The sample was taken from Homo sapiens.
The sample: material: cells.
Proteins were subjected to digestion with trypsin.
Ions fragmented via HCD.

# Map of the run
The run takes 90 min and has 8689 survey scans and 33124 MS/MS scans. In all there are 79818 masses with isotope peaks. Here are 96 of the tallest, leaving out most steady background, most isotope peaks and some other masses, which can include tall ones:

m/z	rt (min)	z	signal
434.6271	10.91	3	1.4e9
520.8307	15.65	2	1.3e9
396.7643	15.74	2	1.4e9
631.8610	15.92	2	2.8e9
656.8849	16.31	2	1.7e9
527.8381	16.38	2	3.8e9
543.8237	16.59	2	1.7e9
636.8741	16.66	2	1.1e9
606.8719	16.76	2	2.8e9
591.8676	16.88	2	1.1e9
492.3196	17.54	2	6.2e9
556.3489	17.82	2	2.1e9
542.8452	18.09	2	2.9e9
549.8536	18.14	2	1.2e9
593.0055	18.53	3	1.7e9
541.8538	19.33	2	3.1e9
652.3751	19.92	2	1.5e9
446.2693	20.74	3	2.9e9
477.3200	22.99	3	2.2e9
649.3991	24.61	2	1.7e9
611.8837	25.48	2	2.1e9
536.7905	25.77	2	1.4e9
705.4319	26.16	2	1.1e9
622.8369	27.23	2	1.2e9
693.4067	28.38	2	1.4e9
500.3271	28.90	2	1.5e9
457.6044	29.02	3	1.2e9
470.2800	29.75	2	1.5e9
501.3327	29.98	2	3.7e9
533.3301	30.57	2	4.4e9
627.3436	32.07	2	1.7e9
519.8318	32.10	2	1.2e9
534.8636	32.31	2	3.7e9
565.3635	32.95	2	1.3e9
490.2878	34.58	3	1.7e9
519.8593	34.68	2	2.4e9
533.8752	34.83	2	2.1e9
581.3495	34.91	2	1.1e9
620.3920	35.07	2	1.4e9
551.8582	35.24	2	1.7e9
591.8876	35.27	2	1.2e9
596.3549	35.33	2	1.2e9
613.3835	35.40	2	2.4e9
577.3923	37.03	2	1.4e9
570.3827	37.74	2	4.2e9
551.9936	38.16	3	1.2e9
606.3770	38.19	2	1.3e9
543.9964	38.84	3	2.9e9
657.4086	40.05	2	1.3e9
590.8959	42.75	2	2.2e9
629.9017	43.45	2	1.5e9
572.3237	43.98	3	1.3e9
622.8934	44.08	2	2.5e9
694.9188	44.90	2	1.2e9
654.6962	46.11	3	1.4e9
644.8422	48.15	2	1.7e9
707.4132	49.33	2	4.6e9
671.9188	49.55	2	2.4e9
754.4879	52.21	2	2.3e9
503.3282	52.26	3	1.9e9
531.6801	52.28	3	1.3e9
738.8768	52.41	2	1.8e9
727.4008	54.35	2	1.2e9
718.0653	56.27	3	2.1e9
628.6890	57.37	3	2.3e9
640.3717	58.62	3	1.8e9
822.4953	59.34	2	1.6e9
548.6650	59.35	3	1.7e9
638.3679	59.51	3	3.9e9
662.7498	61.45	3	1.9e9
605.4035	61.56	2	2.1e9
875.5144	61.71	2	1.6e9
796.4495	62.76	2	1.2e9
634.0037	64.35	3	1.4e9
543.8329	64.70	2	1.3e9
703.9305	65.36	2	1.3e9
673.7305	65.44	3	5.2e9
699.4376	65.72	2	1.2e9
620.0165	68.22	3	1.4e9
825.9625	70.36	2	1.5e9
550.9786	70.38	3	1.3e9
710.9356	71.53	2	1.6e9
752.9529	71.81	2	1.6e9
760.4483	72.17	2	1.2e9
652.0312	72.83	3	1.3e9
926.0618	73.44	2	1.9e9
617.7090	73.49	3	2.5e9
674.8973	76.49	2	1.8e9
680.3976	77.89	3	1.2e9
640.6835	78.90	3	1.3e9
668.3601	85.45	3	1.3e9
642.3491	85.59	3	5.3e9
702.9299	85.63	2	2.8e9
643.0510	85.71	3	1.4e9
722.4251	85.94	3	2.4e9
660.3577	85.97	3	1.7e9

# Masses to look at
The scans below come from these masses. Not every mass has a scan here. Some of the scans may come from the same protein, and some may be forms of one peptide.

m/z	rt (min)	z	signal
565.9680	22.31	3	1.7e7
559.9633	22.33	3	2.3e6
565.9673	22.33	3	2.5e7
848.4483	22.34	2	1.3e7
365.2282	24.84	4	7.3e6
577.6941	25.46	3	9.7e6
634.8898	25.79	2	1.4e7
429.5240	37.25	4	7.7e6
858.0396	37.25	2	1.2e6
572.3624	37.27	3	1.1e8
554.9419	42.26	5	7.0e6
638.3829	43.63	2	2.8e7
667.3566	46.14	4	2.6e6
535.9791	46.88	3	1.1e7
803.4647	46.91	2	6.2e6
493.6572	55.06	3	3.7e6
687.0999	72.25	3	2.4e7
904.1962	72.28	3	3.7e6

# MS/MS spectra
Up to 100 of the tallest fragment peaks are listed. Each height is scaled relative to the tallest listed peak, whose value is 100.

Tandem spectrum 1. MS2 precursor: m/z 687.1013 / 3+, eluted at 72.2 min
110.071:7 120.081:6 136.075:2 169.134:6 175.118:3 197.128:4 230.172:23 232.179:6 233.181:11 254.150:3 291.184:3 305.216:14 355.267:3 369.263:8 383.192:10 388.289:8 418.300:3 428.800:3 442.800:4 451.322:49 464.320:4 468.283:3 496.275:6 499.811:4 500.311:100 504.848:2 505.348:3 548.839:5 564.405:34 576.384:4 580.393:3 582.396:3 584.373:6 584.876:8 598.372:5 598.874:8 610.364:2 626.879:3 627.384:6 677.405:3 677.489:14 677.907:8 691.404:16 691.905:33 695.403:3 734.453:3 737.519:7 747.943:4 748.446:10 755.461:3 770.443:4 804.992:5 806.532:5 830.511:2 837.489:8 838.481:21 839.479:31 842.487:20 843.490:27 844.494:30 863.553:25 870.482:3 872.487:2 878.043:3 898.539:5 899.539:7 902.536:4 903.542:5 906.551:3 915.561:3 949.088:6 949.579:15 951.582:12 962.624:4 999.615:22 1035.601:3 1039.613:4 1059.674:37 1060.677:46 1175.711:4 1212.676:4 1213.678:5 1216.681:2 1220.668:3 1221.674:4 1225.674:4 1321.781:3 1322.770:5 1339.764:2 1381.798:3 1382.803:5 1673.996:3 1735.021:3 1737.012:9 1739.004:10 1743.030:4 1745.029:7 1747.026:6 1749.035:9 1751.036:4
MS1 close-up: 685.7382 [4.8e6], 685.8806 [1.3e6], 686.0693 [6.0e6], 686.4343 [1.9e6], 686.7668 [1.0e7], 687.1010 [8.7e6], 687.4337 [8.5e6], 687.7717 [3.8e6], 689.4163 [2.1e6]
Sequence: [TMTpro]-K[TMTpro]FDPVGEILK[TMTpro] picked at isotope +1 (prob. 99%)
Source protein: Little elongation complex subunit 2 (ICE2, Q659A1)
Explained peaks:
ion	m/z
imm F	120.081
PVG internal	254.150
intact tag	305.216
b1^2	369.263
PVGE internal	383.192
b2^2	442.800
y1	451.322
PVGEI internal	496.275
b3^2	500.311
b4^2	548.839
y2	564.405
b5^2	598.372
b5^2 M+1	598.874
b6^2	626.879
b6^2 M+1	627.384
y3	677.489
b7^2	691.404
b7^2 M+1	691.905
b1	737.519
b8^2	747.943
b8^2 M+1	748.446
y4	806.532
y5	863.553
y6	962.624
b3	999.615
y7	1059.674
y7 M+1	1060.677
y9	1321.781
b7	1381.798
b7 M+1	1382.803

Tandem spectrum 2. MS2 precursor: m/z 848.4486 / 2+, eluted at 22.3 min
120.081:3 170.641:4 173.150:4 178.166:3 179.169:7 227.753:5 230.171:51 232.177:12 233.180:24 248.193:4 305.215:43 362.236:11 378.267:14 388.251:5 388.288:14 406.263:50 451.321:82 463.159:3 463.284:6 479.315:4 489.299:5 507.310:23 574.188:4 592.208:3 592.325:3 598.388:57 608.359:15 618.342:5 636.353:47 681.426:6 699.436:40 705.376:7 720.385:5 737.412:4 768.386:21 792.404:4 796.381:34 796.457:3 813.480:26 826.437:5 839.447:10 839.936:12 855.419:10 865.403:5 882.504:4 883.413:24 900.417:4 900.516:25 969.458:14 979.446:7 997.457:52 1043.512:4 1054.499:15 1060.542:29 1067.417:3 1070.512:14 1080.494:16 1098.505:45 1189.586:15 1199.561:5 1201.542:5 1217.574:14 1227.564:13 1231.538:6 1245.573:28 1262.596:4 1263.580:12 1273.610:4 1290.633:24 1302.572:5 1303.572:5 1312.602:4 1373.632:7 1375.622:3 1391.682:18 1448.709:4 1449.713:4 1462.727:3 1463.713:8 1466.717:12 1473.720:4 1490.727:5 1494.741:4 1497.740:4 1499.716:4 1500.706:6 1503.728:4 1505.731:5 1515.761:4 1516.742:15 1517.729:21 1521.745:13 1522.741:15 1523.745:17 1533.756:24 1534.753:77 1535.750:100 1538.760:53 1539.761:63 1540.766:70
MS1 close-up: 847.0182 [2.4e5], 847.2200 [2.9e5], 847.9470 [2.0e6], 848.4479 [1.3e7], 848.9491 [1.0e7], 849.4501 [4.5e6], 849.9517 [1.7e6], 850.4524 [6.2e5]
Sequence: [TMTpro]-TTEC[Carbamidomethyl]SNTFK[TMTpro] (prob. 99%)
Source protein: WD40 repeat-containing protein SMU1 (SMU1, Q2TAY7)
Explained peaks:
ion	m/z
imm F	120.081
intact tag	305.215
a1	378.267
b1	406.263
y1	451.321
C[Carbamidomethyl]SNT internal	463.159
a2	479.315
b2-H2O	489.299
b2	507.310
y2	598.388
a3	608.359
b3-H2O	618.342
b3	636.353
y3-H2O	681.426
y3	699.436
a4	768.386
b4	796.381
y4-NH3	796.457
y4	813.480
prec-H2O^2	839.447
prec-NH3^2	839.936
a5	855.419
b5-H2O	865.403
y5-H2O	882.504
b5	883.413
y5	900.516
a6	969.458
b6-H2O	979.446
b6	997.457
y6-NH3	1043.512
y6	1060.542
a7	1070.512
b7-H2O	1080.494
b7	1098.505
y7	1189.586
a8	1217.574
b8-H2O	1227.564
b8	1245.573
y8-NH3	1273.610
y8	1290.633

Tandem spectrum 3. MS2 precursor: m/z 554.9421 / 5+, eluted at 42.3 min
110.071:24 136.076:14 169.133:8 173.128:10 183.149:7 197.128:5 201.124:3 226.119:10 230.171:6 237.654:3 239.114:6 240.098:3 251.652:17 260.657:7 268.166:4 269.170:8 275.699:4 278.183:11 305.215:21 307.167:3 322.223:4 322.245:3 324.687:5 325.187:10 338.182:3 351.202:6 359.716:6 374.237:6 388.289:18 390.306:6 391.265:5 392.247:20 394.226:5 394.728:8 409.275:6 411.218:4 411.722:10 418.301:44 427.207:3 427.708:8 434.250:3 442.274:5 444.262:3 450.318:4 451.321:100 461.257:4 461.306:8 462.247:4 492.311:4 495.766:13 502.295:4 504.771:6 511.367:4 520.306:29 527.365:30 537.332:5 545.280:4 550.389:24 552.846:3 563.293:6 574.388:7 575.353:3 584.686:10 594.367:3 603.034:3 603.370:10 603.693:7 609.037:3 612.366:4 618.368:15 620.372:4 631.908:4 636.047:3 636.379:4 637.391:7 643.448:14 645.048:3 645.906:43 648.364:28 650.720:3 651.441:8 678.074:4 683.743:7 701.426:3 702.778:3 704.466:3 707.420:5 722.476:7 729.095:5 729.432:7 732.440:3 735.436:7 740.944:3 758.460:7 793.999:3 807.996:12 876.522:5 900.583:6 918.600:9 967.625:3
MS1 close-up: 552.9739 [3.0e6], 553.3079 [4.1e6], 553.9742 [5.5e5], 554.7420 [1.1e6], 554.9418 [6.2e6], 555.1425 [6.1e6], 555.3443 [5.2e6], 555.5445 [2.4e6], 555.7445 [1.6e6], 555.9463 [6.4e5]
Sequence: [TMTpro]-SQQPLK[TMTpro]PQVHTPVATVK[TMTpro] (prob. 99%)
Source protein: SCY1-like protein 2 (SCYL2, Q6P3W7)
Explained peaks:
ion	m/z
imm H	110.071
PV-CO internal	169.133
TV-CO internal	173.128
PV internal	197.128
TV internal	201.124
QP internal	226.119
HT internal	239.114
PVA internal	268.166
y2^2	275.699
intact tag	305.215
PQV internal	325.187
VHT internal	338.182
b1	392.247
y1	451.321
PQVH internal	462.247
a2	492.311
b2-H2O	502.295
b2	520.306
y2	550.389
PQVHT internal	563.293
b10^3	584.686
b11^3	618.368
a3	620.372
b6-NH3^2	637.391
PLK[TMTpro] internal	643.448
b6^2	645.906
b3	648.364
b12^3	650.720
y3	651.441
b13^3	683.743
y4-H2O	704.466
b14^3	707.420
y4	722.476
y11^2	740.944
b8^2	758.460
b9^2	807.996
b10^2	876.522
y6-H2O	900.583
y6	918.600
PLK[TMTpro]PQV internal	967.625

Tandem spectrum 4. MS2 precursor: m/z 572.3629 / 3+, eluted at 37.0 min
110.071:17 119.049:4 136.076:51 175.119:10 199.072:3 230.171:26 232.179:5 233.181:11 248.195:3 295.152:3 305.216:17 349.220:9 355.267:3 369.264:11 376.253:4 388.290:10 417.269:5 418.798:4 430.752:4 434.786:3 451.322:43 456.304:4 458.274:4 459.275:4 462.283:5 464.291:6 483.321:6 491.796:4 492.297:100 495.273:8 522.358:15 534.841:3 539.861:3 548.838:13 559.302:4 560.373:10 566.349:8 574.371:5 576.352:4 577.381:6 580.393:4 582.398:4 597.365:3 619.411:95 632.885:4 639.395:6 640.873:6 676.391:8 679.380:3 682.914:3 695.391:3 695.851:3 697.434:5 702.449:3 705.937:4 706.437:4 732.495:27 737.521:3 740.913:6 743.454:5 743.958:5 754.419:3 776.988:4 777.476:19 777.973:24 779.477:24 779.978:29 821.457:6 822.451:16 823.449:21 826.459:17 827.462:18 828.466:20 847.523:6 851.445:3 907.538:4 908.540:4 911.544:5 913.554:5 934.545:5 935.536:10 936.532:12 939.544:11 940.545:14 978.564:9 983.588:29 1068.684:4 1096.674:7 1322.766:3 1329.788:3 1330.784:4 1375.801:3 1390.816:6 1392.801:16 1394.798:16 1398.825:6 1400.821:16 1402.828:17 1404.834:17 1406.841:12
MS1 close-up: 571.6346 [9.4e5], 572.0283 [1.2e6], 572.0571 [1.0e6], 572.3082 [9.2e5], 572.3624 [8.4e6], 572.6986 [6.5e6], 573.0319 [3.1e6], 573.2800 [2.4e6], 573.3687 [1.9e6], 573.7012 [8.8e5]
Sequence: [TMTpro]-K[TMTpro]MDIPAK[TMTpro] (prob. 99%)
Source protein: RNA-binding protein RO60 (RO60, P10155)
Explained peaks:
ion	m/z
intact tag	305.216
b1^2	369.264
b2^2	434.786
y1	451.322
b3^2	492.297
y2	522.358
b4^2	548.838
b5^2	597.365
y3	619.411
b6^2	632.885
y4	732.495
b1	737.521
y5	847.523
y6	978.564
b3	983.588
b4	1096.674

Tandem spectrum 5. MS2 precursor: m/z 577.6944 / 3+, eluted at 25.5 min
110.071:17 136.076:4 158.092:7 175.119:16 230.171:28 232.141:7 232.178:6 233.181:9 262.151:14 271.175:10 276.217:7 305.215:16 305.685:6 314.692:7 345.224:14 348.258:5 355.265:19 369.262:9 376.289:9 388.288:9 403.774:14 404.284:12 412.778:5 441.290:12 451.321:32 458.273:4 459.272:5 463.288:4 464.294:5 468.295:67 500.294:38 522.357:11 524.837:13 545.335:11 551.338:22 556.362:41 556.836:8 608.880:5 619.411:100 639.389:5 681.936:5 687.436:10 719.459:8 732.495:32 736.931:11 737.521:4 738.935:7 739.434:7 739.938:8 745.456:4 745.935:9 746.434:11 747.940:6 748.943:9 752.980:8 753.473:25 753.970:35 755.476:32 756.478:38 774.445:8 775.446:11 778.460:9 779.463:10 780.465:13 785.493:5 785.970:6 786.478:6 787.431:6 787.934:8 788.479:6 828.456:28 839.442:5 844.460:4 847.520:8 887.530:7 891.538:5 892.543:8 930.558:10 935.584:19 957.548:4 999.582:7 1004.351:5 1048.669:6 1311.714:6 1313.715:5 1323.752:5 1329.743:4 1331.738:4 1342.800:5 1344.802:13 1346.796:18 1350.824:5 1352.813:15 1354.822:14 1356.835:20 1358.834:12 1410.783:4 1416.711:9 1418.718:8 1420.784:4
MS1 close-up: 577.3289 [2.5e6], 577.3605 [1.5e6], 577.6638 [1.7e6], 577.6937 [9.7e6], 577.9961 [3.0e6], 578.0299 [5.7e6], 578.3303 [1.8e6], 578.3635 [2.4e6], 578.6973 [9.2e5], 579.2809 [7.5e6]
Against scan 4, this peptide measures about 15.99 Da heavier. Recurring here: scan 4's b1, b1^2, y1, y2, y3, y4 and y5. Moved by the same mass, divided by the ion's charge: that scan's b3 to 999.582, b3^2 to 500.294, b4^2 to 556.836.
Sequence: [TMTpro]-K[TMTpro]M[Oxidation]DIPAK[TMTpro] (prob. 99%)
Source protein: RNA-binding protein RO60 (RO60, P10155)
Explained peaks:
ion	m/z
intact tag	305.215
b1^2	369.262
y1	451.321
b3^2	500.294
y2	522.357
prec-CH4SO^3	556.362
b4^2	556.836
y3	619.411
y4	732.495
b1	737.521
y5	847.520
y6-CH4SO	930.558
b3-CH4SO	935.584
b3	999.582
b4-CH4SO	1048.669

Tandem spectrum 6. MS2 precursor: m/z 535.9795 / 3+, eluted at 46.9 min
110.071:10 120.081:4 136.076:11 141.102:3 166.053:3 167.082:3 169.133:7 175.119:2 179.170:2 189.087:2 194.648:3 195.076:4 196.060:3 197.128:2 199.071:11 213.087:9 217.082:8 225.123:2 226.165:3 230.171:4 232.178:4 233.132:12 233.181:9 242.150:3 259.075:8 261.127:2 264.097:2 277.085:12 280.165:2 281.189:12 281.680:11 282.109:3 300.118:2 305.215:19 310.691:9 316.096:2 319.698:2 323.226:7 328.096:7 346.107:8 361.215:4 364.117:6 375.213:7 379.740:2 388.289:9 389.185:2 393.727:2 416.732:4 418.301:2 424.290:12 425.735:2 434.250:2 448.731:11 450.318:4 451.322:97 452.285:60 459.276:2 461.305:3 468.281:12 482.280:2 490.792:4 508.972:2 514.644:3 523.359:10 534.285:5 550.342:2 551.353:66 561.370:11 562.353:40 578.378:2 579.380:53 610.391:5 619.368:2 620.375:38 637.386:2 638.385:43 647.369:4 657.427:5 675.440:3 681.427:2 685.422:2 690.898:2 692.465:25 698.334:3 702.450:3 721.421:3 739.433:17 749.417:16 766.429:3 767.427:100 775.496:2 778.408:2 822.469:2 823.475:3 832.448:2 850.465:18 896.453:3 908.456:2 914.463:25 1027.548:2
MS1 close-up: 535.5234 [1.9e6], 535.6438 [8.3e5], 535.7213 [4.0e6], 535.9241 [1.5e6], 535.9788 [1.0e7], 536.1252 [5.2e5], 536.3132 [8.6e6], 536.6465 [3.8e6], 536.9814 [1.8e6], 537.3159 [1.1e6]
Sequence: [TMTpro]-FVSEM[Oxidation]LQK[TMTpro] (prob. 99%)
Source protein: Guanine deaminase (GDA, Q9Y2T3)
Explained peaks:
ion	m/z
imm F	120.081
SE-CO internal	189.087
SE-H2O internal	199.071
SE internal	217.082
y1^2	226.165
M[Oxidation]L-CO internal	233.132
LQ internal	242.150
EM[Oxidation]-H2O internal	259.075
M[Oxidation]L internal	261.127
EM[Oxidation] internal	277.085
y2-NH3^2	281.680
intact tag	305.215
SEM[Oxidation]-H2O internal	346.107
SEM[Oxidation] internal	364.117
M[Oxidation]LQ internal	389.185
a1	424.290
y1	451.322
b1	452.285
prec-CH4SO^3	514.644
a2	523.359
b2	551.353
y2-H2O	561.370
y2-NH3	562.353
y2	579.380
a3	610.391
b3-H2O	620.375
b3	638.385
y3-NH3	675.440
y3	692.465
a4	739.433
b4-H2O	749.417
b4	767.427
y4-NH3	822.469
b5-CH4SO	850.465
b5-H2O	896.453
b5	914.463
b6	1027.548

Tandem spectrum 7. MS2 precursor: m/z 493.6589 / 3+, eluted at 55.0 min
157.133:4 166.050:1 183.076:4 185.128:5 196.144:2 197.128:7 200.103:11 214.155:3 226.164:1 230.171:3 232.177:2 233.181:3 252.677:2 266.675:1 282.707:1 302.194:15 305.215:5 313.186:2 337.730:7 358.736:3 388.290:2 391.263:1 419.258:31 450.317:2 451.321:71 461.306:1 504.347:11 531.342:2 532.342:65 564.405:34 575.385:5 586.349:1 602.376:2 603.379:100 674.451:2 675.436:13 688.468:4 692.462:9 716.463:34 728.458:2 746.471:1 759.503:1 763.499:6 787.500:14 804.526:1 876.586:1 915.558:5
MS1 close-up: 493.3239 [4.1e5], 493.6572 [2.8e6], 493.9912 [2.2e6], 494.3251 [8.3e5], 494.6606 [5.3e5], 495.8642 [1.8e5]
Sequence: [TMTpro]-RAALAQLK[TMTpro] (prob. 60%); alternatively [TMTpro]-RAALQALK[TMTpro] (prob. 15%)
The order of two neighbouring residues is in doubt.
Explained peaks (best match):
ion	m/z
AL-CO internal	157.133
AL internal	185.128
AQ internal	200.103
y1^2	226.164
b2^2	266.675
y2^2	282.707
b3^2	302.194
intact tag	305.215
LAQ internal	313.186
b4^2	358.736
y1	451.321
b1	461.306
a2	504.347
b2	532.342
y2	564.405
a3	575.385
b3-NH3	586.349
b3	603.379
y3-H2O	674.451
y3-NH3	675.436
y3	692.462
b4	716.463
y4-NH3	746.471
y4	763.499
b5	787.500
y5	876.586
b6	915.558

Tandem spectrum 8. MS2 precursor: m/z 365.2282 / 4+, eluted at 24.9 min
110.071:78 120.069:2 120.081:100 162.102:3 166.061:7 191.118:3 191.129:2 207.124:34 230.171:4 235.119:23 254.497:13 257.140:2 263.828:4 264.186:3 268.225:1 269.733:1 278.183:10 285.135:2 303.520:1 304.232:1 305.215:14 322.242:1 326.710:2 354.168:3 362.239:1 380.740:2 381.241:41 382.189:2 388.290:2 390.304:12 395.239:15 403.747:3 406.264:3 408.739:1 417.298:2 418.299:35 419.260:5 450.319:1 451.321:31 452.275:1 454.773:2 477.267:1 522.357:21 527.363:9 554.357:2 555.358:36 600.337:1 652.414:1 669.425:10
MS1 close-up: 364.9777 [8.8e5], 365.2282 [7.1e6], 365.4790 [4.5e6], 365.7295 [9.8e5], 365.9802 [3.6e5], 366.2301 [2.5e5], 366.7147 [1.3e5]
Sequence: [TMTpro]-LHPHFAK[TMTpro] (prob. 99%)
Source protein: Hexokinase-2 (HK2, P52789)
Explained peaks:
ion	m/z
imm H	110.071
imm F	120.081
HP-CO internal	207.124
HP internal	235.119
HF-CO internal	257.140
b4^3	263.828
b2^2	278.183
HF internal	285.135
intact tag	305.215
b3^2	326.710
PHF internal	382.189
a1	390.304
b4^2	395.239
y4^2	403.747
b1	418.299
y1	451.321
y5^2	452.275
y2	522.357
a2	527.363
b2	555.358
b3	652.414
y3	669.425

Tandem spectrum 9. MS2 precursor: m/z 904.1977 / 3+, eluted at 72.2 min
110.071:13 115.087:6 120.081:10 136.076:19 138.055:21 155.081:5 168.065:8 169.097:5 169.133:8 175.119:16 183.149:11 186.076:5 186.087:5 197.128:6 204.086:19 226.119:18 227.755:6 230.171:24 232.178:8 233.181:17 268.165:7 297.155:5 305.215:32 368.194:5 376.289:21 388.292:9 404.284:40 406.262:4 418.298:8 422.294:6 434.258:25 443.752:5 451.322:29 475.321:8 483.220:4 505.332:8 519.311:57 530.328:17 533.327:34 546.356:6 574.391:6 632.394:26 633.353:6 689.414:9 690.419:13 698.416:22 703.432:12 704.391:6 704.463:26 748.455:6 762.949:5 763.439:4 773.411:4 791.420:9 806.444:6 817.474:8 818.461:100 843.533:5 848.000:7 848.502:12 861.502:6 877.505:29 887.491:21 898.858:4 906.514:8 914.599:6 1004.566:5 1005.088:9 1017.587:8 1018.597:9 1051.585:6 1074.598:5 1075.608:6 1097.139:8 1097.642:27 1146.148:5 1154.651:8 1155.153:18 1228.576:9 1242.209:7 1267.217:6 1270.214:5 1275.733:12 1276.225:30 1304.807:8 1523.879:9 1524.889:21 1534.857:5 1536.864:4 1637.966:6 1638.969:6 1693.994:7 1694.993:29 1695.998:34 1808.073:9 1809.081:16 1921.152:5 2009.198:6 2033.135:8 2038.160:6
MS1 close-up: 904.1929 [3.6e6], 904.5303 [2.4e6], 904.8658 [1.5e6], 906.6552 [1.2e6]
Sequence: [TMTpro]-VN[Deamidated]NASLIGLGYTQTLRPGVK[TMTpro] (prob. 85%); alternatively [TMTpro]-VNN[Deamidated]ASLIGLGYTQTLRPGVK[TMTpro] (prob. 5%)
Same sequence; the site is what is uncertain.
Source protein: Non-selective voltage-gated ion channel VDAC3 (VDAC3, Q9Y277)
Explained peaks (best match):
ion	m/z
imm Y	136.076
intact tag	305.215
a1	376.289
b1	404.284
y1	451.322
b2	519.311
b3	633.353
b4	704.391
y4	704.463
b5-H2O	773.411
b5	791.420
y5-NH3	843.533
b6-NH3	887.491
b7	1017.587
b7 M+1	1018.597
b8	1074.598
b8 M+1	1075.608
y11	1523.879
y13	1693.994

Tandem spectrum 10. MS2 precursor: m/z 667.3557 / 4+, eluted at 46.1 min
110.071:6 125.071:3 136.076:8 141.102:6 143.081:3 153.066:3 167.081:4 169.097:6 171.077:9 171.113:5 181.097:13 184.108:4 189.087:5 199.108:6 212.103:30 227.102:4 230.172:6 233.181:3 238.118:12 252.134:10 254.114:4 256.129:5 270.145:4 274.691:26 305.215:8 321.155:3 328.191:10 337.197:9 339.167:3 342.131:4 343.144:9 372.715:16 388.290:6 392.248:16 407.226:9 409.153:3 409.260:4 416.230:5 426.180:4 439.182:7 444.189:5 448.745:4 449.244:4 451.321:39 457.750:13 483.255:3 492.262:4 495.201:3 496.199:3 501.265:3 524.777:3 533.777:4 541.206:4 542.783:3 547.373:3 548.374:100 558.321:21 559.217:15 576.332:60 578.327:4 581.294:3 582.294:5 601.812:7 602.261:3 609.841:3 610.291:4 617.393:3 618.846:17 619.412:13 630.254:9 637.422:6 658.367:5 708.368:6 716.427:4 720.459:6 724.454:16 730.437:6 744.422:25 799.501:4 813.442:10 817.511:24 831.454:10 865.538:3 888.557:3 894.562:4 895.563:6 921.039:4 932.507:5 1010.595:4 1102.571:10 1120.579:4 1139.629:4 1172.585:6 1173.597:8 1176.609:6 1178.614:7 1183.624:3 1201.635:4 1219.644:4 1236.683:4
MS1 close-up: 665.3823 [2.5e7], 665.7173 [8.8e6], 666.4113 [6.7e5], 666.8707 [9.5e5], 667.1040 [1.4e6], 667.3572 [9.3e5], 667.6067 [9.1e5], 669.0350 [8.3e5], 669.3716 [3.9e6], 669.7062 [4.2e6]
Sequence: [TMTpro]-SPSPASTSTVPNMTDAPTAPK[TMTpro] picked at isotope +1 (prob. 90%); alternatively [TMTpro]-SPSPASTSTVPN[Deamidated]MTDAPTAPK[TMTpro] (prob. 10%)
The 1 Da shift has two readings: isotope or deamidation.
Source protein: Little elongation complex subunit 2 (ICE2, Q659A1)
Explained peaks (best match):
ion	m/z
PA-CO internal	141.102
PA internal	169.097
ST-H2O internal	171.077
PT-CO internal	171.113
PT-H2O internal	181.097
PN-CO internal	184.108
ST internal	189.087
PT internal	199.108
PN internal	212.103
SPA-H2O internal	238.118
APT-H2O internal	252.134
SPA internal	256.129
APT internal	270.145
y2^2	274.691
intact tag	305.215
PNM internal	343.144
b1	392.248
y5^2	409.260
PNMT internal	444.189
y1	451.321
y2	548.374
b3-H2O	558.321
PNMTD internal	559.217
b3	576.332
y3	619.412
PNMTDA internal	630.254
a5	716.427
y4	720.459
b5	744.422
y5-H2O	799.501
b6-H2O	813.442
y5	817.511
b6	831.454
y6	888.557
b7	932.507
b9-H2O	1102.571
b9	1120.579
b10-H2O	1201.635
b10	1219.644

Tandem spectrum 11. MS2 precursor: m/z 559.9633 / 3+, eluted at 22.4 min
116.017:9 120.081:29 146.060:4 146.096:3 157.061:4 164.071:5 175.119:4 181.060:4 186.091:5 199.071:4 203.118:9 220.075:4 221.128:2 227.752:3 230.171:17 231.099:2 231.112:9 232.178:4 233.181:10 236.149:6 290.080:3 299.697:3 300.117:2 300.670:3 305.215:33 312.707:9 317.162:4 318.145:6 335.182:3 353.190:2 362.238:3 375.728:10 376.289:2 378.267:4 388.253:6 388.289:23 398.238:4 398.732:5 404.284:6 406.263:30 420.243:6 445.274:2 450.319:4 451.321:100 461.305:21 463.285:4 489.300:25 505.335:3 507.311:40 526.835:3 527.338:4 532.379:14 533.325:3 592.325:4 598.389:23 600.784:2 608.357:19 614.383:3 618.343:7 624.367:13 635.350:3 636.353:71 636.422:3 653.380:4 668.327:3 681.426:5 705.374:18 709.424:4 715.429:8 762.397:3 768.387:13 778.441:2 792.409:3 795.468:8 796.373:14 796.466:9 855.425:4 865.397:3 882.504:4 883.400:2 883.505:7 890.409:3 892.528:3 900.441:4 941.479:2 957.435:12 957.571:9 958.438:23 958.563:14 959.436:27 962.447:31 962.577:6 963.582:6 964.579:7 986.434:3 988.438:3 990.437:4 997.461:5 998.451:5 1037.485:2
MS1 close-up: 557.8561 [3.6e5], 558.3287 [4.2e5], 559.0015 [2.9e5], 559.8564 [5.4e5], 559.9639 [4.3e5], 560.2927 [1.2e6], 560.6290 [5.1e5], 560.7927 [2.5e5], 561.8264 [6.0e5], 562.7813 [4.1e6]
Compared with scan 2, this peptide measures about 18.01 Da lighter. The peaks in common include that scan's b1, b2, b3, b6, y1 and y2. Shifted by that mass: scan 2's y3 to 681.426, y4 to 795.468, y5 to 882.504.
Sequence: [TMTpro]-TTEC[Carbamidomethyl]SNT[Dehydrated]FK[TMTpro] (prob. 90%)
Source protein: WD40 repeat-containing protein SMU1 (SMU1, Q2TAY7)
Explained peaks:
ion	m/z
imm F	120.081
T[Dehydrated]F-CO internal	203.118
TE internal	231.099
T[Dehydrated]F internal	231.112
EC[Carbamidomethyl] internal	290.080
y2^2	299.697
intact tag	305.215
a1	378.267
y4^2	398.238
b1	406.263
y1	451.321
b2-H2O	489.300
b2	507.311
y2	598.389
a3	608.357
b3-H2O	618.343
b3	636.353
y3	681.426
y4-NH3	778.441
y4	795.468
b5-H2O	865.397
y5	882.504
b6	997.461

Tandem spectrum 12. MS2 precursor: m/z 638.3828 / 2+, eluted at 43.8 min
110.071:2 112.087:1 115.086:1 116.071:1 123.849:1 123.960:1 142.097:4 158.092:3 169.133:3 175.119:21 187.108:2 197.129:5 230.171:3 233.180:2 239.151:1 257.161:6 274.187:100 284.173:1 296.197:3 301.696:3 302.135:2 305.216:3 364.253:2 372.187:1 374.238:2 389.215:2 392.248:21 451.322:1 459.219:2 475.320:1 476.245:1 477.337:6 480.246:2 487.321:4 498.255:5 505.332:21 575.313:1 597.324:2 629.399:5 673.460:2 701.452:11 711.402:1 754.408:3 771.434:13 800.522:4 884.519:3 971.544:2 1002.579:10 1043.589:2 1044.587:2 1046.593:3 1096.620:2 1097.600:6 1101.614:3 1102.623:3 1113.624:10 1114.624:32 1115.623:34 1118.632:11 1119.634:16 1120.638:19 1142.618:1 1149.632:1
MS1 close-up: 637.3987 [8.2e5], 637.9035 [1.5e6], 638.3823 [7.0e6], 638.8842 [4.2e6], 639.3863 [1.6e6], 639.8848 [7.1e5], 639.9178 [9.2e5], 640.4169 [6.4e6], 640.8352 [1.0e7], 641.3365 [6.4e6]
Sequence: [TMTpro]-SIPVVSDVR (prob. 99%)
Source protein: Ribosomal RNA small subunit methyltransferase NEP1 (EMG1, Q92979)
Explained peaks:
ion	m/z
imm R-NH3	112.087
y1-NH3	158.092
PV-CO internal	169.133
y1	175.119
VS internal	187.108
PV internal	197.129
y2-NH3	257.161
y2	274.187
PVV internal	296.197
VSD internal	302.135
intact tag	305.216
a1	364.253
y3-NH3	372.187
y3	389.215
b1	392.248
y4-NH3	459.219
y4	476.245
a2	477.337
b2-H2O	487.321
PVVSD internal	498.255
b2	505.332
y5	575.313
PVVSDV internal	597.324
a4	673.460
b4	701.452
y7-NH3	754.408
y7	771.434
b5	800.522
y8	884.519
b7	1002.579

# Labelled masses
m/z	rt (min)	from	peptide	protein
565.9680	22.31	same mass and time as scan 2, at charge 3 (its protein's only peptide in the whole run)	[TMTpro]-TTEC[Carbamidomethyl]SNTFK[TMTpro]	SMU1 (rests on one peptide)
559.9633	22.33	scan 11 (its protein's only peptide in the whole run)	[TMTpro]-TTEC[Carbamidomethyl]SNT[Dehydrated]FK[TMTpro]	SMU1 (rests on one peptide)
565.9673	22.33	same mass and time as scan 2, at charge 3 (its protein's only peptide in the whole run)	[TMTpro]-TTEC[Carbamidomethyl]SNTFK[TMTpro]	SMU1 (rests on one peptide)
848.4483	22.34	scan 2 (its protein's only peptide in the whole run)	[TMTpro]-TTEC[Carbamidomethyl]SNTFK[TMTpro]	SMU1 (rests on one peptide)
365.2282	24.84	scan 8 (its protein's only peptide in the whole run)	[TMTpro]-LHPHFAK[TMTpro]	HK2 (rests on one peptide)
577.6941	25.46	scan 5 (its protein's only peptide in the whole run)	[TMTpro]-K[TMTpro]M[Oxidation]DIPAK[TMTpro]	RO60 (rests on one peptide)
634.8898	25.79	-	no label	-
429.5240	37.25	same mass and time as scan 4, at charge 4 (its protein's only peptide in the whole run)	[TMTpro]-K[TMTpro]MDIPAK[TMTpro]	RO60 (rests on one peptide)
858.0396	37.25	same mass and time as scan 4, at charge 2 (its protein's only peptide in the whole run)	[TMTpro]-K[TMTpro]MDIPAK[TMTpro]	RO60 (rests on one peptide)
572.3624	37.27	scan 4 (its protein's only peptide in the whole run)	[TMTpro]-K[TMTpro]MDIPAK[TMTpro]	RO60 (rests on one peptide)
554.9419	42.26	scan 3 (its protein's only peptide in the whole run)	[TMTpro]-SQQPLK[TMTpro]PQVHTPVATVK[TMTpro]	SCYL2 (rests on one peptide)
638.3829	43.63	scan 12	[TMTpro]-SIPVVSDVR	EMG1
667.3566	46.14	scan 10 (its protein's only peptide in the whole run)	[TMTpro]-SPSPASTSTVPNMTDAPTAPK[TMTpro] picked at isotope +1	ICE2 (rests on one peptide)
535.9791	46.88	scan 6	[TMTpro]-FVSEM[Oxidation]LQK[TMTpro]	GDA
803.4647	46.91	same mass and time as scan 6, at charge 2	[TMTpro]-FVSEM[Oxidation]LQK[TMTpro]	GDA
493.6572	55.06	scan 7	[TMTpro]-RAALAQLK[TMTpro] (uncertain)	-
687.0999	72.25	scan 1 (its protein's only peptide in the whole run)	[TMTpro]-K[TMTpro]FDPVGEILK[TMTpro] picked at isotope +1	ICE2 (rests on one peptide)
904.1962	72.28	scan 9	[TMTpro]-VN[Deamidated]NASLIGLGYTQTLRPGVK[TMTpro] (site uncertain)	VDAC3

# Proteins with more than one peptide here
- Scans 1 and 10: 2 peptides of Little elongation complex subunit 2 (ICE2, Q659A1). These scans cover residues 416-436 and 641-650 of its 982 residues.